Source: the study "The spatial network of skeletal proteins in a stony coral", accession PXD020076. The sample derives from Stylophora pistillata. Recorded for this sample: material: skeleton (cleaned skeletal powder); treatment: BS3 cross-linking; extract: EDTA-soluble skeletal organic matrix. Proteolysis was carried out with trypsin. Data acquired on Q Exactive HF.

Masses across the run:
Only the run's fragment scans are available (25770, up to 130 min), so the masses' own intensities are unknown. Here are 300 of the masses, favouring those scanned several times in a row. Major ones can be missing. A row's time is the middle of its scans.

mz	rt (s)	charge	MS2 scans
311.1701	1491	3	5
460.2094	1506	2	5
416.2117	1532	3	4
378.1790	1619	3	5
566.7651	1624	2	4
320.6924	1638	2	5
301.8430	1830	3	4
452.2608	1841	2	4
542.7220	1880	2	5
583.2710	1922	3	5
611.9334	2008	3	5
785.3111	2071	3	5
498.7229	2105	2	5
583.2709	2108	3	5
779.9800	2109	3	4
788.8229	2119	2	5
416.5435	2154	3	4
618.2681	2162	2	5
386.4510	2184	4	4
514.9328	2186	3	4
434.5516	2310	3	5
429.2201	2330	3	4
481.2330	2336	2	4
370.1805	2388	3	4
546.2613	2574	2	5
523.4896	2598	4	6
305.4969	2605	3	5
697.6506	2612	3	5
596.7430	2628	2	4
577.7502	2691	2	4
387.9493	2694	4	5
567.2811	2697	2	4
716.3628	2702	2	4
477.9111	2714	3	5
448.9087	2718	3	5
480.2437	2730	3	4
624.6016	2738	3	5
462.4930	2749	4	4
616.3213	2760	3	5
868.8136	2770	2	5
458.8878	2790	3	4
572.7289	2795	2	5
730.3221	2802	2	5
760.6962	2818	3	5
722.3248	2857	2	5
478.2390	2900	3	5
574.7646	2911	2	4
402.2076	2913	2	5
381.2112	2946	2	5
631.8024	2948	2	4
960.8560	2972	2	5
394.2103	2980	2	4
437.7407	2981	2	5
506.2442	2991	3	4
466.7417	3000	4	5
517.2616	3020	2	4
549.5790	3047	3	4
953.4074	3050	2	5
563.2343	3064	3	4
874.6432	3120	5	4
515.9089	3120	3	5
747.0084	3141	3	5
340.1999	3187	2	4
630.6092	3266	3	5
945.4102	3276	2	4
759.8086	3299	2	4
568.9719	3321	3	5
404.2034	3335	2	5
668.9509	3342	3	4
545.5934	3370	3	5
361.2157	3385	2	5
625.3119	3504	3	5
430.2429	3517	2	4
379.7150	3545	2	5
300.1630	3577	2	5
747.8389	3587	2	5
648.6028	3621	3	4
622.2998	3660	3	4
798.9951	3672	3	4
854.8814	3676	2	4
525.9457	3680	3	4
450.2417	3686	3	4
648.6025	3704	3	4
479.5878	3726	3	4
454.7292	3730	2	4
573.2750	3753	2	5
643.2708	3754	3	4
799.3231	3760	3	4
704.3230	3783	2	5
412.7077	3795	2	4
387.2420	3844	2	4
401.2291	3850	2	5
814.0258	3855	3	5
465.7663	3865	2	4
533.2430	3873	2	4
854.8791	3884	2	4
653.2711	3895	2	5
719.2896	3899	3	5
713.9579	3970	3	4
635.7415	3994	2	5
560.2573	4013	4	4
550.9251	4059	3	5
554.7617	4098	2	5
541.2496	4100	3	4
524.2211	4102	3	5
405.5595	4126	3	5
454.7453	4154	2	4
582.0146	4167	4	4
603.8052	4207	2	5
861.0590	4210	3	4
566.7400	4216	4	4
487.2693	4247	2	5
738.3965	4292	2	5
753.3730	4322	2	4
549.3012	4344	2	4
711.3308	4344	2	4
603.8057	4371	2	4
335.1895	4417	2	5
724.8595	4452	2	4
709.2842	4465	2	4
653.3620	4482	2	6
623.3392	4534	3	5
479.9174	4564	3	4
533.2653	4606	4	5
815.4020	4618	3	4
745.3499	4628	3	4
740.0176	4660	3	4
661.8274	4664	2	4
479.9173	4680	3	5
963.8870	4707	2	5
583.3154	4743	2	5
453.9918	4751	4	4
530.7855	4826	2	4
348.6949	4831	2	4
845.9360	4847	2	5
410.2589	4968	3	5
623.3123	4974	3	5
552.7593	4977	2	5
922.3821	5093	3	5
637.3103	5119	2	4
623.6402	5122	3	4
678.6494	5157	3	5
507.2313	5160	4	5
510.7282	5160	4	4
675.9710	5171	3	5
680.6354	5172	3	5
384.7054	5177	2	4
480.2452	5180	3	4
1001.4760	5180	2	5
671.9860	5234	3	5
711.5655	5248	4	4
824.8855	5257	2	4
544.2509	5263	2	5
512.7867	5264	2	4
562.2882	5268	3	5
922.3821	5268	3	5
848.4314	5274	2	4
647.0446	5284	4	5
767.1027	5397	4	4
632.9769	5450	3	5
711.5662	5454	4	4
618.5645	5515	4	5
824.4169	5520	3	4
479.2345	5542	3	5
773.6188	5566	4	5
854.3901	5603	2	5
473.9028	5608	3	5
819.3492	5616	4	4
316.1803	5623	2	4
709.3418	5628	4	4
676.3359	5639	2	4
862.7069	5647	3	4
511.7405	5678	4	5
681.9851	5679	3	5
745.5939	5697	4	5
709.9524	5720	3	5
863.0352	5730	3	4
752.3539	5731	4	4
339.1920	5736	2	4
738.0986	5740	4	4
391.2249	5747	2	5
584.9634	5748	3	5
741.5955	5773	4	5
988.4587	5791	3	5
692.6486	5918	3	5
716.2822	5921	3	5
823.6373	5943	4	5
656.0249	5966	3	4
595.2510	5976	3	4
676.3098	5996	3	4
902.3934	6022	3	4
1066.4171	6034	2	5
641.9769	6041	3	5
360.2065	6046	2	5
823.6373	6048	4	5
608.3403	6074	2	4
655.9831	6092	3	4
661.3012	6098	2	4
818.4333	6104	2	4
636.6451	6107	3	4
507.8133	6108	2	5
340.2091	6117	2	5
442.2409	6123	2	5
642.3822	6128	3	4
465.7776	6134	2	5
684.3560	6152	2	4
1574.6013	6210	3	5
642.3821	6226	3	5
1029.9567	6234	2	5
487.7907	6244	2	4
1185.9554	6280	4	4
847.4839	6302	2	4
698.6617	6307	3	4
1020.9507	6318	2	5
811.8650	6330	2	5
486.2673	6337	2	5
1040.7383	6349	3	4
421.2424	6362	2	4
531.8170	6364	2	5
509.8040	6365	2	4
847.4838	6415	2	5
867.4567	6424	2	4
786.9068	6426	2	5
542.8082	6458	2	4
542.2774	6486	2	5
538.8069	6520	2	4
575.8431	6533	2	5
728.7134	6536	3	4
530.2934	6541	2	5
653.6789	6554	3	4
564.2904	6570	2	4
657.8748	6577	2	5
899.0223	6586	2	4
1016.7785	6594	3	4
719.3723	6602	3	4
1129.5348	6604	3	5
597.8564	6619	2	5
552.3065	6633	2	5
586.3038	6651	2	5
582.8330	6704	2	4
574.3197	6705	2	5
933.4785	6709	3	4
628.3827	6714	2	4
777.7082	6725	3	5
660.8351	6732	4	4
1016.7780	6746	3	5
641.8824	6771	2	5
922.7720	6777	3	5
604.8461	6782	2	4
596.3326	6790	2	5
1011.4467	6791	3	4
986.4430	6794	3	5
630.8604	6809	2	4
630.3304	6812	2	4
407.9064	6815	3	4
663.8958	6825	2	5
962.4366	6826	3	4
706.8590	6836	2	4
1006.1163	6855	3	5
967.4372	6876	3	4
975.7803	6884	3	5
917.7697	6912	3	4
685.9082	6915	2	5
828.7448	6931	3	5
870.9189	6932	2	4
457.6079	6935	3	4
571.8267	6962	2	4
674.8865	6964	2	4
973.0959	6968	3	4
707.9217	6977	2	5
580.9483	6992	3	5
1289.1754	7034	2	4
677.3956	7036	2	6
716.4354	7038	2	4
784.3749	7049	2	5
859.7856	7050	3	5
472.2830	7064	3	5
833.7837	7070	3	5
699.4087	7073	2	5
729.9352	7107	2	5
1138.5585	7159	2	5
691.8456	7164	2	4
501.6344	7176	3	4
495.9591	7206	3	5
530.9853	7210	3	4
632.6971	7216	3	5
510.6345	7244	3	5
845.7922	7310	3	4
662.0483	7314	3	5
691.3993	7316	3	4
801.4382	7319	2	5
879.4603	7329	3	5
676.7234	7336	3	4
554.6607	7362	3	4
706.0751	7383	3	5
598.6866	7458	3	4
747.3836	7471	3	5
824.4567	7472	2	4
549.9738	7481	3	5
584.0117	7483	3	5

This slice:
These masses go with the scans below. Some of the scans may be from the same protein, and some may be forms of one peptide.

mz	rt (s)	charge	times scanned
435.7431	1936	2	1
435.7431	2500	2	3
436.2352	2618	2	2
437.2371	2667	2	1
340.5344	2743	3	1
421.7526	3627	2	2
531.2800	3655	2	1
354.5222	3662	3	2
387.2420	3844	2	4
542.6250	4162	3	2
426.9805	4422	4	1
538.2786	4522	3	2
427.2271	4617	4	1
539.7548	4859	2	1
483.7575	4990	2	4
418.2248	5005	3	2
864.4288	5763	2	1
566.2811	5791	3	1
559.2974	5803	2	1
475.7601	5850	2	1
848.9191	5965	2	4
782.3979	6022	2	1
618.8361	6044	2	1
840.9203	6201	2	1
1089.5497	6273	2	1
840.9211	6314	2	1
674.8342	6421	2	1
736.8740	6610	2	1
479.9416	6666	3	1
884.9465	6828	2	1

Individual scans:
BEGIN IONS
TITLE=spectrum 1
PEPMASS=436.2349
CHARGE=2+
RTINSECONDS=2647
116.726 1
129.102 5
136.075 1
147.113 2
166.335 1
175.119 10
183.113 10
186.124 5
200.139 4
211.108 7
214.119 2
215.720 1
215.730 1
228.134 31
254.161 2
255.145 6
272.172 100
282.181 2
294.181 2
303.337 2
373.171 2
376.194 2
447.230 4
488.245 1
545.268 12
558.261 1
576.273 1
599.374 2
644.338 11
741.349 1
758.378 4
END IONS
Proposed sequence: LNVGTN(deam)PR (confidence 99%)
Protein: Contactin-associated protein-like 2 (Cntnap2, A0A2B4SVV2)
Marked peaks:
- 272.172: y2
- 228.134: b2
- 545.268: y5
- 644.338: y6
- 175.119: y1
- 211.108: b2-NH3
- 255.145: y2-NH3
- 186.124: int NV-CO
- 200.139: a2
- 758.378: y7
- 254.161: y2-H2O
- 373.171: int VGTN(deam)
- 214.119: int NV
- 741.349: y7-NH3
- 488.245: y4

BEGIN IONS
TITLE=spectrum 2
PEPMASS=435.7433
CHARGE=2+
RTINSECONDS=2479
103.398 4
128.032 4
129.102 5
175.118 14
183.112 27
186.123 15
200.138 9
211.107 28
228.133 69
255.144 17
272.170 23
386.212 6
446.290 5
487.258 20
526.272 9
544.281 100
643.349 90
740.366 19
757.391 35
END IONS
Compared with scan 1, this peptide measures about 0.98 Da lighter. Recurring here: that scan's b2, y1 and y2. Shifted by that mass: that scan's y4 to 487.258, y5 to 544.281, y6 to 643.349, y7 to 757.391.
Proposed sequence: LNVGTNPR (confidence 99%)
Protein: Contactin-associated protein-like 2 (Cntnap2, A0A2B4SVV2)
Marked peaks:
- 544.281: y5
- 643.349: y6
- 228.133: b2
- 757.391: y7
- 211.107: b2-NH3
- 272.170: y2
- 487.258: y4
- 740.366: y7-NH3
- 255.144: y2-NH3
- 175.118: y1
- 526.272: y5-H2O
- 200.138: a2
- 386.212: y3

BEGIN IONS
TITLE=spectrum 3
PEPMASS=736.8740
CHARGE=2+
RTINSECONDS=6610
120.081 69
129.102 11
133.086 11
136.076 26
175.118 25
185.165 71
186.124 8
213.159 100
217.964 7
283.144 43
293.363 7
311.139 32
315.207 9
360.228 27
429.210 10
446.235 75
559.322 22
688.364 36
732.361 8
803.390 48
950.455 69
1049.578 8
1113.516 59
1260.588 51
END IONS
Proposed sequence: VLFYFDEIPSSR (confidence 99%)
Protein: CD109 antigen (CD109, A0A2B4SN98)
Marked peaks:
- 213.159: b2
- 446.235: y4
- 185.165: a2
- 120.081: imm(F)
- 950.455: y8
- 1113.516: y9
- 1260.588: y10
- 803.390: y7
- 283.144: int FY-CO
- 688.364: y6
- 311.139: int FY
- 360.228: b3
- 136.076: imm(Y)
- 175.118: y1
- 559.322: y5
- 429.210: y4-NH3

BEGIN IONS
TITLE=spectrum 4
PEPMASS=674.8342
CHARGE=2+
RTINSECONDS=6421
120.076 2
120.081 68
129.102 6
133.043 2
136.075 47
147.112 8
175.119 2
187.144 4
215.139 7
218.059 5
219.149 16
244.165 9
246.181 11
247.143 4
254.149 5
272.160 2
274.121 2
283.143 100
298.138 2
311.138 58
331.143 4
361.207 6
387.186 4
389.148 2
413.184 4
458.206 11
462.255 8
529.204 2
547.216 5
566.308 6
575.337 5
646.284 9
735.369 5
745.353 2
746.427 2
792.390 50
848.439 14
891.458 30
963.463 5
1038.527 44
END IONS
Proposed sequence: FYFVGC(cam)LTDVK (confidence 99%)
Protein: Contactin-associated protein-like 2 (Cntnap2, A0A2B4SVV2)
Marked peaks:
- 283.143: a2
- 120.081: imm(F)
- 311.138: b2
- 792.390: y7
- 136.075: imm(Y)
- 1038.527: y9
- 891.458: y8
- 219.149: int FV-CO
- 246.181: y2
- 458.206: b3
- 462.255: y4
- 147.112: y1
- 361.207: y3
- 129.102: y1-H2O
- 575.337: y5
- 735.369: y6
- 218.059: int GC(cam)
- 331.143: int GC(cam)L
- 247.143: int FV
- 274.121: int C(cam)L
- 133.043: imm(C(cam))
Looks chimeric with: ITGLDPANPFFR/2 at m/z 674.36, with y1 175.119, b2 215.139, b3 272.160, y4 566.308, y7 848.439, y8 963.463

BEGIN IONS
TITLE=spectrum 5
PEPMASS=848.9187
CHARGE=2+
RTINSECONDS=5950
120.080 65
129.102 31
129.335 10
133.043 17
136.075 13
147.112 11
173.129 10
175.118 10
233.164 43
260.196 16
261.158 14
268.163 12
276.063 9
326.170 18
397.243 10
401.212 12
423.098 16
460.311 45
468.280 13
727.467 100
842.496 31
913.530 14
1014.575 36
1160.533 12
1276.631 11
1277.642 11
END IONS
Proposed sequence: LFC(cam)N(deam)M(ox)TADPAVTVIK (confidence 90%)
Protein: Contactin-associated protein-like 2 (Cntnap2, A0A2B4SVV2)
Marked peaks:
- 727.467: y7
- 120.080: imm(F)
- 460.311: y4
- 233.164: a2
- 1014.575: y10
- 842.496: y8
- 129.102: y1-H2O
- 133.043: imm(C(cam))
- 260.196: y2
- 423.098: int C(cam)N(deam)M(ox)
- 913.530: y9
- 261.158: b2
- 468.280: int PAVTV
- 268.163: int PAV
- 1277.642: y12 13C
- 147.112: y1
- 1276.631: y12
- 276.063: int C(cam)N(deam)

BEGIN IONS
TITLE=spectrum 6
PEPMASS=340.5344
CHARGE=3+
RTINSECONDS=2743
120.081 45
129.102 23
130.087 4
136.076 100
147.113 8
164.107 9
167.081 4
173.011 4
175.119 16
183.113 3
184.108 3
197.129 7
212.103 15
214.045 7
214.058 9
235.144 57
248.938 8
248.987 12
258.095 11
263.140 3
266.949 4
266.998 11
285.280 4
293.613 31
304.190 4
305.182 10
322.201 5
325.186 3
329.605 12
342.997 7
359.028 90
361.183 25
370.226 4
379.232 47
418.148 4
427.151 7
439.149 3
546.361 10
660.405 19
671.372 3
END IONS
Proposed sequence: YVPNLKSAK (confidence 85%)
Protein: Contactin-associated protein-like 2 (Cntnap2, A0A2B4SVV2)
Marked peaks:
- 136.076: imm(Y)
- 235.144: a2
- 379.232: y7^2
- 129.102: y1-H2O
- 660.405: y6
- 212.103: int PN
- 305.182: y3
- 546.361: y5
- 147.113: y1
- 197.129: int VP
- 130.087: y1-NH3
- 370.226: y7-H2O^2
- 184.108: int PN-CO
- 325.186: int PNL
- 263.140: b2

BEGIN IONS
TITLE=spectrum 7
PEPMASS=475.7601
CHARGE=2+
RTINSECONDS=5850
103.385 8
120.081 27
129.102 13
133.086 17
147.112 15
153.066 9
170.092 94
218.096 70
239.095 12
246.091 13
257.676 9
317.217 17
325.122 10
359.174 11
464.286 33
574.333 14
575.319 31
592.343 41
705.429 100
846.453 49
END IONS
Proposed sequence: NMLQFGLK (confidence 99%)
Protein: Contactin-associated protein-like 2 (Cntnap2, A0A2B4SVV2)
Marked peaks:
- 705.429: y6
- 218.096: a2
- 592.343: y5
- 464.286: y4
- 575.319: y5-NH3
- 120.081: imm(F)
- 317.217: y3
- 147.112: y1
- 129.102: y1-H2O
- 246.091: b2
- 359.174: b3

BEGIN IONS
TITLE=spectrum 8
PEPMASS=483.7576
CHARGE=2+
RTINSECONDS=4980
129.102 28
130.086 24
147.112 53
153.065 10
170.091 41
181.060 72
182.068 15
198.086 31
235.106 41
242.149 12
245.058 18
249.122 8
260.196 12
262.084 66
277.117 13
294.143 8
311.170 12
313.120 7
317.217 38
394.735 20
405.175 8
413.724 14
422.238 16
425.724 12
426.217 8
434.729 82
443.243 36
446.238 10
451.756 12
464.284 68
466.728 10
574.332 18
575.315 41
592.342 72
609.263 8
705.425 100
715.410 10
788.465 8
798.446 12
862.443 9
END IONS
Compared with scan 7, the neutral mass is about 16.00 Da heavier. Shared peaks include scan 7's y1, y3, y4, y5 and y6. Shifted by that mass: scan 7's b2 to 262.084.
Proposed sequence: NM(ox)LQFGLK (confidence 99%)
Protein: Contactin-associated protein-like 2 (Cntnap2, A0A2B4SVV2)
Marked peaks:
- 705.425: y6
- 592.342: y5
- 464.284: y4
- 262.084: b2
- 147.112: y1
- 575.315: y5-NH3
- 317.217: y3
- 198.086: b2-CH4SO
- 129.102: y1-H2O
- 130.086: y1-NH3
- 245.058: b2-NH3
- 242.149: int LQ
- 311.170: b3-CH4SO
- 260.196: y2
- 451.756: precursor-CH4SO^2
- 446.238: int LQFG
- 788.465: y7-CH4SO

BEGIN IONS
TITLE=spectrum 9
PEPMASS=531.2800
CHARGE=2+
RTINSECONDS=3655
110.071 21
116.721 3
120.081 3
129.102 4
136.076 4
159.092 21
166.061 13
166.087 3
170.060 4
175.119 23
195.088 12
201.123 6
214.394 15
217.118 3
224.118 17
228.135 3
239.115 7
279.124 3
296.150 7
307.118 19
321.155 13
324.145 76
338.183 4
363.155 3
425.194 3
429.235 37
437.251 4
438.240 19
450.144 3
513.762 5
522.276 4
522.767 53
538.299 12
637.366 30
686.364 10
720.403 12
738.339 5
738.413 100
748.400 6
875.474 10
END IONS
Proposed sequence: WHTVTVYR (confidence 99%)
Protein: Contactin-associated protein-like 2 (Cntnap2, A0A2B4SVV2)
Marked peaks:
- 738.413: y6
- 324.145: b2
- 522.767: precursor-NH3^2
- 429.235: y7-H2O^2
- 637.366: y5
- 175.119: y1
- 110.071: imm(H)
- 159.092: imm(W)
- 438.240: y7^2
- 321.155: y2-NH3
- 720.403: y6-H2O
- 538.299: y4
- 875.474: y7
- 296.150: a2
- 239.115: int HT
- 201.123: int TV
- 338.183: y2
- 522.276: precursor-H2O^2
- 437.251: y3
- 136.076: imm(Y)
- 425.194: b3

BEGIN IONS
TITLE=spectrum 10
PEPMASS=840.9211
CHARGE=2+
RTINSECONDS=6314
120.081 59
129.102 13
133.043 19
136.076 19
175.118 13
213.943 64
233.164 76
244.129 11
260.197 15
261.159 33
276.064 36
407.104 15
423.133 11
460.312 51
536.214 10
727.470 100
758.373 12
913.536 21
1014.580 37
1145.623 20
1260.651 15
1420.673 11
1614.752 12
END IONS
Compared with scan 5, this peptide measures about 16.00 Da lighter. Shared peaks include scan 5's b2, y2, y4, y7, y9 and y10. Shifted by that mass: scan 5's y12 to 1260.651.
Proposed sequence: LFC(cam)N(deam)MTADPAVTVIK (confidence 99%)
Protein: Contactin-associated protein-like 2 (Cntnap2, A0A2B4SVV2)
Marked peaks:
- 727.470: y7
- 233.164: a2
- 120.081: imm(F)
- 460.312: y4
- 1014.580: y10
- 276.064: int C(cam)N(deam)
- 261.159: b2
- 913.536: y9
- 1145.623: y11
- 133.043: imm(C(cam))
- 1260.651: y12
- 407.104: int C(cam)N(deam)M
- 260.197: y2
- 129.102: y1-H2O
- 1420.673: y13
- 423.133: int FC(cam)N(deam)
- 536.214: b4

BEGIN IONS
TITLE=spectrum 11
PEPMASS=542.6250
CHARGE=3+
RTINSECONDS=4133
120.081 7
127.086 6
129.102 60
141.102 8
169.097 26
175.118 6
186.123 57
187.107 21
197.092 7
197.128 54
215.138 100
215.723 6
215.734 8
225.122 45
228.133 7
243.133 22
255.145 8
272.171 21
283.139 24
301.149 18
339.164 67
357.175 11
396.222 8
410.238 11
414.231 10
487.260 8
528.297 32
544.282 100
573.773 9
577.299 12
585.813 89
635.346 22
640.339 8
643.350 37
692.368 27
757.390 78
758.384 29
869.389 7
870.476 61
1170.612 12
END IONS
Against scan 2, this peptide measures about 755.38 Da heavier. Recurring here: that scan's y1, y2, y4, y5, y6 and y7.
Proposed sequence: ELNVGDKLNVGTNPR (confidence 99%)
Protein: a variant or close relative of Contactin-associated protein-like 2 (Cntnap2, A0A2B4SVV2)
Marked peaks:
- 215.138: a2
- 544.282: y5
- 585.813: y11^2
- 757.390: y7
- 339.164: b3-H2O
- 870.476: y8
- 225.122: b2-H2O
- 643.350: y6
- 692.368: y13^2
- 635.346: y12^2
- 243.133: b2
- 272.171: y2
- 301.149: int GDK
- 577.299: y11-NH3^2
- 1170.612: y11
- 357.175: b3
- 414.231: int GDKL
- 255.145: y2-NH3
- 487.260: y4
- 228.133: int LN
- 175.118: y1

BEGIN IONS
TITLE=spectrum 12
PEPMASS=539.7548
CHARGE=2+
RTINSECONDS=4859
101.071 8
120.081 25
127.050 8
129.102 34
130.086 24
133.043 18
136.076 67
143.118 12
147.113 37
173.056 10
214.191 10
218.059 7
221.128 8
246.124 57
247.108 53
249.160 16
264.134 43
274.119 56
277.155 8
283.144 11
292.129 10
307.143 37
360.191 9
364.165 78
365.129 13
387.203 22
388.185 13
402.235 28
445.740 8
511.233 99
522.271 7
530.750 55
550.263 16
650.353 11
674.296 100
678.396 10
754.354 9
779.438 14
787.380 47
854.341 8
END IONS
Proposed sequence: QYIYFGC(cam)K (confidence 99%)
Protein: Contactin-associated protein-like 2 (Cntnap2, A0A2B4SVV2)
Marked peaks:
- 674.296: y5
- 511.233: y4
- 364.165: y3
- 136.076: imm(Y)
- 274.119: b2-H2O
- 530.750: precursor-H2O^2
- 787.380: y6
- 264.134: a2
- 307.143: y2
- 147.113: y1
- 129.102: y1-H2O
- 120.081: imm(F)
- 130.086: y1-NH3
- 387.203: b3-H2O
- 133.043: imm(C(cam))
- 550.263: b4-H2O
- 249.160: int YI-CO
- 388.185: b3-NH3
- 365.129: int FGC(cam)
- 292.129: b2
- 754.354: b6-H2O
- 277.155: int YI
- 101.071: a1
- 218.059: int GC(cam)

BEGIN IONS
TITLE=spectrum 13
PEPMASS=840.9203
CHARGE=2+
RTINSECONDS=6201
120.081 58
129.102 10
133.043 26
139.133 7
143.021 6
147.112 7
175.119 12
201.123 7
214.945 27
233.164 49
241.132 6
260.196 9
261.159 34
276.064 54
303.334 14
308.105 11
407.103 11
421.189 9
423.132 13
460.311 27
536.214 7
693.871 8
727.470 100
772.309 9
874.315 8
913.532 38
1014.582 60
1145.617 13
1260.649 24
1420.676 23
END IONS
Same precursor as scan 10, but 2 min earlier. Shared peaks include scan 10's y2, y4, y7, y9, y10, y11, y12 and y13.
Proposed sequence: LFC(cam)N(deam)MTADPAVTVIK (confidence 99%)
Protein: Contactin-associated protein-like 2 (Cntnap2, A0A2B4SVV2)
Marked peaks:
- 727.470: y7
- 1014.582: y10
- 120.081: imm(F)
- 276.064: int C(cam)N(deam)
- 233.164: a2
- 913.532: y9
- 261.159: b2
- 460.311: y4
- 133.043: imm(C(cam))
- 1260.649: y12
- 1420.676: y13
- 1145.617: y11
- 423.132: int FC(cam)N(deam)
- 407.103: int C(cam)N(deam)M
- 308.105: int FC(cam)
- 129.102: y1-H2O
- 421.189: b3
- 260.196: y2
- 147.112: y1
- 536.214: b4
- 201.123: int VT

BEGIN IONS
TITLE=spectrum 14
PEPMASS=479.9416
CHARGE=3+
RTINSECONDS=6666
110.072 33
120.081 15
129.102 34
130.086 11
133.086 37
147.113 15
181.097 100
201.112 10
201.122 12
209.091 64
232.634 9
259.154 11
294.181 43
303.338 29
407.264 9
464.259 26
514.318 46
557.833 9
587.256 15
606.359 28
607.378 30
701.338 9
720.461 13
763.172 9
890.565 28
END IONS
Proposed sequence: EPPSHGIISLLFK (confidence 99%)
Protein: Contactin-associated protein-like 2 (Cntnap2, A0A2B4SVV2)
Marked peaks:
- 209.091: b2-H2O
- 514.318: y9^2
- 294.181: y2
- 129.102: y1-H2O
- 110.072: imm(H)
- 607.378: y5
- 890.565: y8
- 606.359: y11^2
- 120.081: imm(F)
- 587.256: b6-H2O
- 147.113: y1
- 720.461: y6
- 201.122: int IS
- 130.086: y1-NH3
- 557.833: y10^2
- 407.264: y3

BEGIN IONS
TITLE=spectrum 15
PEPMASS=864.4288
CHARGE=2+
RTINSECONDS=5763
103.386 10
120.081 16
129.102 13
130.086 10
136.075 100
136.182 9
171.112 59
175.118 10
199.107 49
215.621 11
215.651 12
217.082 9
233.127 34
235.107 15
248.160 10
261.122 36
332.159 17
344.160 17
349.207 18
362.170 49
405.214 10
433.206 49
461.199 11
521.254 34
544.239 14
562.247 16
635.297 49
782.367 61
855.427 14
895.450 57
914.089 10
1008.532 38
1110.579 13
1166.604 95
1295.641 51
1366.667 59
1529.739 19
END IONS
Proposed sequence: TPYAEGTILFNGDTTK (confidence 99%)
Protein: Contactin-associated protein-like 2 (Cntnap2, A0A2B4SVV2)
Marked peaks:
- 136.075: imm(Y)
- 1166.604: y11
- 782.367: y7
- 171.112: a2
- 895.450: y8
- 1295.641: y12
- 635.297: y6
- 433.206: b4
- 199.107: b2
- 362.170: b3
- 1008.532: y9
- 261.122: int PY
- 233.127: int PY-CO
- 521.254: y5
- 1529.739: y14
- 349.207: y3
- 344.160: b3-H2O
- 332.159: int PYA
- 562.247: b5
- 120.081: imm(F)
- 235.107: int YA
- 544.239: b5-H2O
- 855.427: precursor-H2O^2
- 129.102: y1-H2O
- 461.199: int PYAE
- 248.160: y2
- 130.086: y1-NH3
- 405.214: a4
- 217.082: int DT

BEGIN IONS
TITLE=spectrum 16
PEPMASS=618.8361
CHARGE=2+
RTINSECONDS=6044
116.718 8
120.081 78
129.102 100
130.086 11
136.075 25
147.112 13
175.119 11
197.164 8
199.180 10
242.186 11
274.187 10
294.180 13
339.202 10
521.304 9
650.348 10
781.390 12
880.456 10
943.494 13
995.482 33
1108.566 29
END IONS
Proposed sequence: KLDVMENIFK (confidence 99%)
Protein: Uncharacterized protein (AWC38_SpisGene21285, A0A2B4RBM7)
Marked peaks:
- 129.102: y1-H2O
- 120.081: imm(F)
- 995.482: y8
- 1108.566: y9
- 943.494: b8
- 294.180: y2
- 147.112: y1
- 781.390: y6
- 242.186: b2
- 130.086: y1-NH3
- 880.456: y7
- 339.202: b3-H2O
- 650.348: y5
- 521.304: y4

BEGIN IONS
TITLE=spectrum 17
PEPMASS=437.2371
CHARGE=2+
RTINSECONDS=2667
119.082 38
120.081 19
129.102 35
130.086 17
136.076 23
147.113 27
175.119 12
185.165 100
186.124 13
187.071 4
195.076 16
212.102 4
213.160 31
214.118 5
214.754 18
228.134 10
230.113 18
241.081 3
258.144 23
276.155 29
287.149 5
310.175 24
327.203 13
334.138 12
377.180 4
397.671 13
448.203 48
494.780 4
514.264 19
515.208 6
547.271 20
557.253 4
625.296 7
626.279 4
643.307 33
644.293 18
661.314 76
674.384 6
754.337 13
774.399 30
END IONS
Proposed sequence: VLNVGDEK (confidence 95%)
Protein: Uncharacterized protein (AWC38_SpisGene21285, A0A2B4RBM7)
Marked peaks:
- 185.165: a2
- 661.314: y6
- 448.203: y4
- 129.102: y1-H2O
- 643.307: y6-H2O
- 213.160: b2
- 774.399: y7
- 276.155: y2
- 147.113: y1
- 310.175: b3-NH3
- 258.144: y2-H2O
- 547.271: y5
- 644.293: y6-NH3
- 130.086: y1-NH3
- 186.124: int NV-CO
- 327.203: b3
- 228.134: int LN
- 214.118: int NV

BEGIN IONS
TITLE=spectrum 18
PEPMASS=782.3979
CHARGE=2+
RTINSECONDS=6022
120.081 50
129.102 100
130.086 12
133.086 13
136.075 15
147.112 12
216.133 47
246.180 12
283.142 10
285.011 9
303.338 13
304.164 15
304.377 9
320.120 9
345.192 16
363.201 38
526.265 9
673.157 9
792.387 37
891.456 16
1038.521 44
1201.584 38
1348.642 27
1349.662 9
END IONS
Compared with scan 4, this peptide measures about 215.13 Da heavier. The peaks in common include that scan's y1, y2, y7, y8 and y9. Moved by the same mass: scan 4's b2 to 526.265 (b4 here).
Proposed sequence: SKFYFVGC(cam)LTDVK (confidence 99%)
Protein: Contactin-associated protein-like 2 (Cntnap2, A0A2B4SVV2)
Marked peaks:
- 129.102: y1-H2O
- 120.081: imm(F)
- 216.133: b2
- 1038.521: y9
- 363.201: b3
- 1201.584: y10
- 792.387: y7
- 1348.642: y11
- 891.456: y8
- 345.192: b3-H2O
- 136.075: imm(Y)
- 304.164: int FVG
- 147.112: y1
- 246.180: y2
- 130.086: y1-NH3
- 526.265: b4

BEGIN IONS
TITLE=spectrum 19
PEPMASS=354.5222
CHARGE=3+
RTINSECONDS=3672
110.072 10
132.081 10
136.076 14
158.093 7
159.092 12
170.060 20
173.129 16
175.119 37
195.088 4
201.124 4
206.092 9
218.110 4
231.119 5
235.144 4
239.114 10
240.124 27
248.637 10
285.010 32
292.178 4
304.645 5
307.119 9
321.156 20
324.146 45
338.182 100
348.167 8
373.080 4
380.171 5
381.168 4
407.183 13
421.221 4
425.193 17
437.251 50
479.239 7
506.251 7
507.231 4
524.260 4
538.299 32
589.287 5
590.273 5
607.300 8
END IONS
Same neutral mass as scan 9, in a different charge state and at about the same time. The peaks in common include that scan's b2, b3, y1, y2, y3 and y4.
Proposed sequence: WHTVTVYR (confidence 99%)
Protein: Contactin-associated protein-like 2 (Cntnap2, A0A2B4SVV2)
Marked peaks:
- 338.182: y2
- 437.251: y3
- 324.146: b2
- 175.119: y1
- 538.299: y4
- 321.156: y2-NH3
- 425.193: b3
- 173.129: int TV-CO
- 136.076: imm(Y)
- 407.183: b3-H2O
- 159.092: imm(W)
- 239.114: int HT
- 110.072: imm(H)
- 607.300: b5-H2O
- 158.093: y1-NH3
- 506.251: b4-H2O
- 201.124: int TV
- 524.260: b4

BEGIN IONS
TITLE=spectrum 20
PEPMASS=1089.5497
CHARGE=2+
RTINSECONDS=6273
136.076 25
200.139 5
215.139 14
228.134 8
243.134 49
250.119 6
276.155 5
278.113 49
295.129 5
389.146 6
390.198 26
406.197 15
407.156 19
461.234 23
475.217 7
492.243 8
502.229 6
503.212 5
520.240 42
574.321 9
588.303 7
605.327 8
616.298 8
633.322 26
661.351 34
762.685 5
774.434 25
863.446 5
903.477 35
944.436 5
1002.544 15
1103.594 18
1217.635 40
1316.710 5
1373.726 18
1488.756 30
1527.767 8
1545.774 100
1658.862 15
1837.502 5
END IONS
Proposed sequence: LEYNIGNGVS(fo)TIDLSLANEK (confidence 85%)
Protein: a variant or close relative of Contactin-associated protein-like 2 (Cntnap2, A0A2B4SVV2)
Marked peaks:
- 1545.774: y15
- 278.113: int YN
- 243.134: b2
- 520.240: b4
- 661.351: y6
- 1488.756: y14
- 390.198: y3
- 633.322: b5
- 774.434: y7
- 136.076: imm(Y)
- 461.234: y4
- 407.156: int EYN
- 1103.594: y10
- 1658.862: y16
- 1002.544: y9
- 406.197: b3
- 215.139: a2
- 574.321: y5
- 605.327: a5
- 492.243: a4
- 1527.767: y15-H2O
- 228.134: int NI
- 616.298: b5-NH3
- 389.146: int EYN-H2O
- 502.229: b4-H2O
- 250.119: int YN-CO
- 276.155: y2
- 503.212: b4-NH3
- 200.139: int NI-CO

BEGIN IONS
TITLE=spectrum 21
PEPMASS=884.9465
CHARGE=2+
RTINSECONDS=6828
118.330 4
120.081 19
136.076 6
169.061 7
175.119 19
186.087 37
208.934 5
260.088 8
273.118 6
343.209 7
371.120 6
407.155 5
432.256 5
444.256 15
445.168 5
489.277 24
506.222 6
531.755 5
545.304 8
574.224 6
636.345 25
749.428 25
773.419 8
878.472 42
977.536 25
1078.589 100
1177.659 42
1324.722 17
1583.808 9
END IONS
Proposed sequence: GQSGDFVTVELFGGSLR (confidence 99%)
Protein: Contactin-associated protein-like 2 (Cntnap2, A0A2B4SVV2)
Marked peaks:
- 1078.589: y10
- 1177.659: y11
- 878.472: y8
- 186.087: b2
- 636.345: y6
- 977.536: y9
- 749.428: y7
- 489.277: y5
- 120.081: imm(F)
- 175.119: y1
- 1324.722: y12
- 1583.808: y15
- 260.088: int SGD
- 169.061: b2-NH3
- 574.224: b6-H2O
- 273.118: b3
- 407.155: int SGDF
- 445.168: b5
- 432.256: y4

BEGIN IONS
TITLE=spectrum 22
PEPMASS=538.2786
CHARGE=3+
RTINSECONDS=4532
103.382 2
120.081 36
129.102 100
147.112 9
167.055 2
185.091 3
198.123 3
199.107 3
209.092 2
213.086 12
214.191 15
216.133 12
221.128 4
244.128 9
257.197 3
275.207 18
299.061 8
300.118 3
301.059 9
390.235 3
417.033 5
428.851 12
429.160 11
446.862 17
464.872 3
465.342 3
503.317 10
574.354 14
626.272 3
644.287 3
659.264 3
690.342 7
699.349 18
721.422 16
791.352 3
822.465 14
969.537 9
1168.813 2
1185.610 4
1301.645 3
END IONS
Proposed sequence: SKPDSEFTFAIDKK (confidence 99%)
Protein: Contactin-associated protein-like 2 (Cntnap2, A0A2B4SVV2)
Marked peaks:
- 129.102: y1-H2O
- 120.081: imm(F)
- 699.349: y12^2
- 275.207: y2
- 721.422: y6
- 574.354: y5
- 822.465: y7
- 213.086: int PD
- 216.133: b2
- 429.160: int PDSE
- 503.317: y4
- 969.537: y8
- 147.112: y1
- 244.128: int DK
- 690.342: y12-H2O^2
- 1185.610: y10
- 198.123: b2-H2O
- 300.118: int PDS
- 185.091: int PD-CO
- 199.107: b2-NH3
- 390.235: y3
- 644.287: b6
- 791.352: b7
- 257.197: y2-H2O
- 626.272: b6-H2O

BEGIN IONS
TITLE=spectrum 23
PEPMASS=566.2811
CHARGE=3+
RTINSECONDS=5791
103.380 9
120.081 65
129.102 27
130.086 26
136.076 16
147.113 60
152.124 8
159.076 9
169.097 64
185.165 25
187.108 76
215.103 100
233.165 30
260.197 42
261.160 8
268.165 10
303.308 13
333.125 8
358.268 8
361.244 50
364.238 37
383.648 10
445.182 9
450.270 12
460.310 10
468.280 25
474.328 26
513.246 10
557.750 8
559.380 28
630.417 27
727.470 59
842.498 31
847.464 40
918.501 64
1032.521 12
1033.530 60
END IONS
Same neutral mass as scan 5, at another charge, but 3 min earlier. The peaks in common include scan 5's b2, y1, y2, y4, y7 and y8.
Proposed sequence: LFC(cam)N(deam)M(ox)TADPAVTVIK (confidence 90%)
Protein: Contactin-associated protein-like 2 (Cntnap2, A0A2B4SVV2)
Marked peaks:
- 120.081: imm(F)
- 147.113: y1
- 727.470: y7
- 260.197: y2
- 364.238: y7^2
- 842.498: y8
- 233.165: a2
- 559.380: y5
- 129.102: y1-H2O
- 630.417: y6
- 130.086: y1-NH3
- 468.280: int PAVTV
- 268.165: int PAV
- 460.310: y4
- 261.160: b2

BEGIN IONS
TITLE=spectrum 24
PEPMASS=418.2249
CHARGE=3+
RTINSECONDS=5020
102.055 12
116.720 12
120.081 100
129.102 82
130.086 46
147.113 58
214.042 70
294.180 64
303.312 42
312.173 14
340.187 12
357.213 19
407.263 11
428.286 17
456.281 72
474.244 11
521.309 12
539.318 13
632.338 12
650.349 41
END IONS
Compared with scan 16, this peptide measures about 16.00 Da heavier. The peaks in common include scan 16's y1, y2, y4 and y5.
Proposed sequence: KLDVM(ox)ENIFK (confidence 99%)
Protein: Uncharacterized protein (AWC38_SpisGene21285, A0A2B4RBM7)
Marked peaks:
- 120.081: imm(F)
- 129.102: y1-H2O
- 456.281: b4
- 294.180: y2
- 147.113: y1
- 130.086: y1-NH3
- 650.349: y5
- 357.213: b3
- 428.286: a4
- 539.318: b5-CH4SO
- 340.187: b3-NH3
- 102.055: imm(E)
- 521.309: y4
- 632.338: y5-H2O
- 407.263: y3

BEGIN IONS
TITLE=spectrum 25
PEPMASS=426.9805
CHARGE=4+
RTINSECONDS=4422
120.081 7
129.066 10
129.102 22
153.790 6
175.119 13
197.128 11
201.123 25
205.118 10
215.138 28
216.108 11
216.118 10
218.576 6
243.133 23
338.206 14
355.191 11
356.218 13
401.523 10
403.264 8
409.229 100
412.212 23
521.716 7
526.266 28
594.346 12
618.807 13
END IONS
Proposed sequence: ELLLGQDLNDGKPHR (confidence 99%)
Protein: Contactin-associated protein-like 2 (Cntnap2, A0A2B4SVV2)
Marked peaks:
- 409.229: y3
- 526.266: y9^2
- 215.138: a2
- 243.133: b2
- 412.212: y7^2
- 338.206: b3-H2O
- 175.119: y1
- 356.218: b3
- 618.807: y11^2
- 594.346: y5
- 355.191: y6^2
- 205.118: y3^2

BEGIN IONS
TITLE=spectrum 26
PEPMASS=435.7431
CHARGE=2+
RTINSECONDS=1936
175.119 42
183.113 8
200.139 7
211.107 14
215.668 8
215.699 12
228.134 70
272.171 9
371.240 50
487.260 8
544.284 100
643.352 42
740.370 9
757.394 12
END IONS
Same precursor as scan 2, but 9 min earlier. Shared peaks include scan 2's b2, y1, y2, y4, y5, y6 and y7.
Proposed sequence: LNVGTNPR (confidence 99%)
Protein: Contactin-associated protein-like 2 (Cntnap2, A0A2B4SVV2)
Marked peaks:
- 544.284: y5
- 228.134: b2
- 175.119: y1
- 643.352: y6
- 211.107: b2-NH3
- 757.394: y7
- 272.171: y2
- 740.370: y7-NH3
- 487.260: y4
- 200.139: a2

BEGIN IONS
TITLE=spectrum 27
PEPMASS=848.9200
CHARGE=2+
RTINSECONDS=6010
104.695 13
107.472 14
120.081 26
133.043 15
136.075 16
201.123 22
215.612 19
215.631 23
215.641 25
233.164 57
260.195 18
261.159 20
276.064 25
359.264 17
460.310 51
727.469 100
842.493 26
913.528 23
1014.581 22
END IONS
Same precursor as scan 5. Shared peaks include that scan's b2, y2, y4, y7, y8, y9 and y10.
Proposed sequence: LFC(cam)N(deam)M(ox)TADPAVTVIK (confidence 85%)
Protein: Contactin-associated protein-like 2 (Cntnap2, A0A2B4SVV2)
Marked peaks:
- 727.469: y7
- 233.164: a2
- 460.310: y4
- 842.493: y8
- 120.081: imm(F)
- 276.064: int C(cam)N(deam)
- 913.528: y9
- 1014.581: y10
- 201.123: int VT
- 261.159: b2
- 260.195: y2
- 359.264: y3
- 133.043: imm(C(cam))

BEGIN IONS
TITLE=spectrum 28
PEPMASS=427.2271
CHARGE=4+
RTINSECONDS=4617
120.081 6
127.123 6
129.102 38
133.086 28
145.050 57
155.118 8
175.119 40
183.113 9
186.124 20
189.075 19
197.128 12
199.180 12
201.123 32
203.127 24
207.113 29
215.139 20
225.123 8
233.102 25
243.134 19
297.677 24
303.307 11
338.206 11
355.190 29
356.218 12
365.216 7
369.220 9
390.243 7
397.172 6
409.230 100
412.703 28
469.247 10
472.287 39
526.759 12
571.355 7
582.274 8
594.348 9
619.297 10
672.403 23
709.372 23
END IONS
Against scan 25, the neutral mass is about 0.99 Da heavier. Shared peaks include scan 25's b2, b3, y1, y3, y5 and y6^2. Moved by the same mass, divided by the ion's charge: scan 25's y7^2 to 412.703, y9^2 to 526.759, y11^2 to 619.297.
Proposed sequence: ELLLGQDLN(deam)DGKPHR (confidence 99%)
Protein: Contactin-associated protein-like 2 (Cntnap2, A0A2B4SVV2)
Marked peaks:
- 409.230: y3
- 175.119: y1
- 355.190: y6^2
- 412.703: y7^2
- 297.677: y5^2
- 709.372: y6
- 215.139: a2
- 186.124: int GK
- 243.134: b2
- 526.759: y9^2
- 356.218: b3
- 338.206: b3-H2O
- 469.247: y8^2
- 619.297: y11^2
- 594.348: y5
- 582.274: y10-NH3^2
- 225.123: b2-H2O

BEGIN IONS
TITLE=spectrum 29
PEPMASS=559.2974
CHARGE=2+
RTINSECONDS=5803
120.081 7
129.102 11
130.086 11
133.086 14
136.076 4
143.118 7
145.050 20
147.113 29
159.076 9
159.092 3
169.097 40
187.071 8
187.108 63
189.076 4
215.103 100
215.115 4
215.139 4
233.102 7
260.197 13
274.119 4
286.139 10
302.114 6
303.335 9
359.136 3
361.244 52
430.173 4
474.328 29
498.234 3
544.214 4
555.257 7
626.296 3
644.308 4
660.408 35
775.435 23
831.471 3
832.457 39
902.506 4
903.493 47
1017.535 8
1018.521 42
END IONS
Proposed sequence: VDAGN(deam)WITIK (confidence 99%)
Protein: Contactin-associated protein-like 2 (Cntnap2, A0A2B4SVV2)
Marked peaks:
- 215.103: b2
- 187.108: a2
- 361.244: y3
- 903.493: y8
- 1018.521: y9
- 832.457: y7
- 660.408: y5
- 474.328: y4
- 147.113: y1
- 775.435: y6
- 260.197: y2
- 129.102: y1-H2O
- 130.086: y1-NH3
- 286.139: b3
- 159.076: int DA-CO
- 187.071: int DA
- 302.114: int N(deam)W
- 274.119: int N(deam)W-CO
- 215.139: int IT
- 430.173: int AGN(deam)W
- 359.136: int GN(deam)W
- 159.092: imm(W)

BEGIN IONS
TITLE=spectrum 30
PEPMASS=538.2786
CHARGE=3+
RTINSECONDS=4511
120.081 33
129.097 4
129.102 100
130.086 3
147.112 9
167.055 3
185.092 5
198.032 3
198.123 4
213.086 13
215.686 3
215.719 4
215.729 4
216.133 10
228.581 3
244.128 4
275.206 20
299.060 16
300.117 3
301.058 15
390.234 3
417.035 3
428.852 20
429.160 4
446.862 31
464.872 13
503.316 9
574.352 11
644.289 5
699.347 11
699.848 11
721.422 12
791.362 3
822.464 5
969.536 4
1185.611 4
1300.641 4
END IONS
Same precursor as scan 22 and at about the same time. Recurring here: scan 22's y3, y4, y5, y6, y7, y8, y10 and y12^2.
Proposed sequence: SKPDSEFTFAIDKK (confidence 99%)
Protein: Contactin-associated protein-like 2 (Cntnap2, A0A2B4SVV2)
Marked peaks:
- 129.102: y1-H2O
- 120.081: imm(F)
- 275.206: y2
- 721.422: y6
- 699.848: y12^2 13C
- 699.347: y12^2
- 574.352: y5
- 216.133: b2
- 503.316: y4
- 147.112: y1
- 822.464: y7
- 644.289: b6
- 198.123: b2-H2O
- 1300.641: y11
- 429.160: int PDSE
- 1185.611: y10
- 969.536: y8
- 130.086: y1-NH3
- 390.234: y3
- 300.117: int PDS
- 791.362: b7

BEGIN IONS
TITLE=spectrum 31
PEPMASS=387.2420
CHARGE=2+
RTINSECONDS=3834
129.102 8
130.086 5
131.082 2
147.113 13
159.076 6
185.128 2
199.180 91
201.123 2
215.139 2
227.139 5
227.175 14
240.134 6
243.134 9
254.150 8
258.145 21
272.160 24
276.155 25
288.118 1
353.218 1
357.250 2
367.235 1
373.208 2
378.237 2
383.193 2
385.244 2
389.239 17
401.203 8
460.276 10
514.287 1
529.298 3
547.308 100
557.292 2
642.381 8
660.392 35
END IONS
Proposed sequence: LLSALEK (confidence 98%)
Protein: Contactin-associated protein-like 2 (Cntnap2, A0A2B4SVV2)
Marked peaks:
- 547.308: y5
- 199.180: a2
- 660.392: y6
- 276.155: y2
- 272.160: int LSA
- 258.145: y2-H2O
- 389.239: y3
- 227.175: b2
- 147.113: y1
- 460.276: y4
- 243.134: int LE
- 401.203: int SALE
- 129.102: y1-H2O
- 642.381: y6-H2O
- 254.150: int LSA-H2O
- 159.076: int SA
- 130.086: y1-NH3
- 529.298: y5-H2O
- 357.250: a4
- 215.139: int LE-CO
- 131.082: int SA-CO
- 385.244: b4
- 185.128: int AL
- 201.123: int LS
- 378.237: precursor-H2O^2
- 367.235: b4-H2O

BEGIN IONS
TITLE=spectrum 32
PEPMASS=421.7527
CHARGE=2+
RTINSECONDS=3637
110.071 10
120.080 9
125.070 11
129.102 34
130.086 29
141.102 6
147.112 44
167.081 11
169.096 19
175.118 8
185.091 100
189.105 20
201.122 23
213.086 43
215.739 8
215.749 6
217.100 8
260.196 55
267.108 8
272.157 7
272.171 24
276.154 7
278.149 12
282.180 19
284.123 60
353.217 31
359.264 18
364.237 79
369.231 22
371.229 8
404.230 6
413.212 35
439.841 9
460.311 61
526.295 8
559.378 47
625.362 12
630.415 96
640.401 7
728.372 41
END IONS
Against scan 13, this peptide measures about 838.34 Da lighter. Shared peaks include scan 13's y1, y2 and y4.
Proposed sequence: DPAVTVIK (confidence 99%)
Protein: Contactin-associated protein-like 2 (Cntnap2, A0A2B4SVV2)
Marked peaks:
- 185.091: a2
- 630.415: y6
- 364.237: y7^2
- 460.311: y4
- 284.123: b3
- 260.196: y2
- 559.378: y5
- 147.112: y1
- 213.086: b2
- 129.102: y1-H2O
- 130.086: y1-NH3
- 201.122: int VT
- 169.096: int PA
- 359.264: y3
- 371.229: int AVTV
- 272.157: int AVT
- 141.102: int PA-CO

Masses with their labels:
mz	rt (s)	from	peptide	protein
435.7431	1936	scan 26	LNVGTNPR	Cntnap2
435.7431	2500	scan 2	LNVGTNPR	Cntnap2
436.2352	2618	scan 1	LNVGTN(deam)PR	Cntnap2
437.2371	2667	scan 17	VLNVGDEK	Uncharacterized protein (A0A2B4RBM7)
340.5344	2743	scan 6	YVPNLKSAK	Cntnap2
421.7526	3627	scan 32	DPAVTVIK	Cntnap2
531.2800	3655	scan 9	WHTVTVYR	Cntnap2
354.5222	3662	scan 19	WHTVTVYR	Cntnap2
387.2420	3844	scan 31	LLSALEK	Cntnap2
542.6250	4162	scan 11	ELNVGDKLNVGTNPR	a variant or close relative of Cntnap2
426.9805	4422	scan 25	ELLLGQDLNDGKPHR	Cntnap2
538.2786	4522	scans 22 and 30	SKPDSEFTFAIDKK	Cntnap2
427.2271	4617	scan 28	ELLLGQDLN(deam)DGKPHR	Cntnap2
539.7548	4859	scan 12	QYIYFGC(cam)K	Cntnap2
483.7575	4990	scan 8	NM(ox)LQFGLK	Cntnap2
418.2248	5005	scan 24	KLDVM(ox)ENIFK	Uncharacterized protein (A0A2B4RBM7)
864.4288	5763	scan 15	TPYAEGTILFNGDTTK	Cntnap2
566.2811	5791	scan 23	LFC(cam)N(deam)M(ox)TADPAVTVIK	Cntnap2
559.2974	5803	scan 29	VDAGN(deam)WITIK	Cntnap2
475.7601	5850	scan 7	NMLQFGLK	Cntnap2
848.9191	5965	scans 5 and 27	LFC(cam)N(deam)M(ox)TADPAVTVIK	Cntnap2
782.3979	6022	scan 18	SKFYFVGC(cam)LTDVK	Cntnap2
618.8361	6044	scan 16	KLDVMENIFK	Uncharacterized protein (A0A2B4RBM7)
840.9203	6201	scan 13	LFC(cam)N(deam)MTADPAVTVIK	Cntnap2
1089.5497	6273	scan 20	LEYNIGNGVS(fo)TIDLSLANEK	a variant or close relative of Cntnap2
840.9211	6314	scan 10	LFC(cam)N(deam)MTADPAVTVIK	Cntnap2
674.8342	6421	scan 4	FYFVGC(cam)LTDVK	Cntnap2
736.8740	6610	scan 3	VLFYFDEIPSSR	CD109
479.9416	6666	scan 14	EPPSHGIISLLFK	Cntnap2
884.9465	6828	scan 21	GQSGDFVTVELFGGSLR	Cntnap2

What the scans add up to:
- Scans 1, 2, 4, 5, 6, 7, 8, 9, 10, 11, 12, 13, 14, 15, 18, 19, 20, 21, 22, 23, 25, 26, 27, 28, 29, 30, 31 and 32: 18 peptides of Contactin-associated protein-like 2 (Cntnap2, A0A2B4SVV2) or of its close relatives.
- Scans 16, 17 and 24: 2 peptides of Uncharacterized protein (AWC38_SpisGene21285, A0A2B4RBM7). These scans cover residues 131-138 and 171-180 of its 620 residues.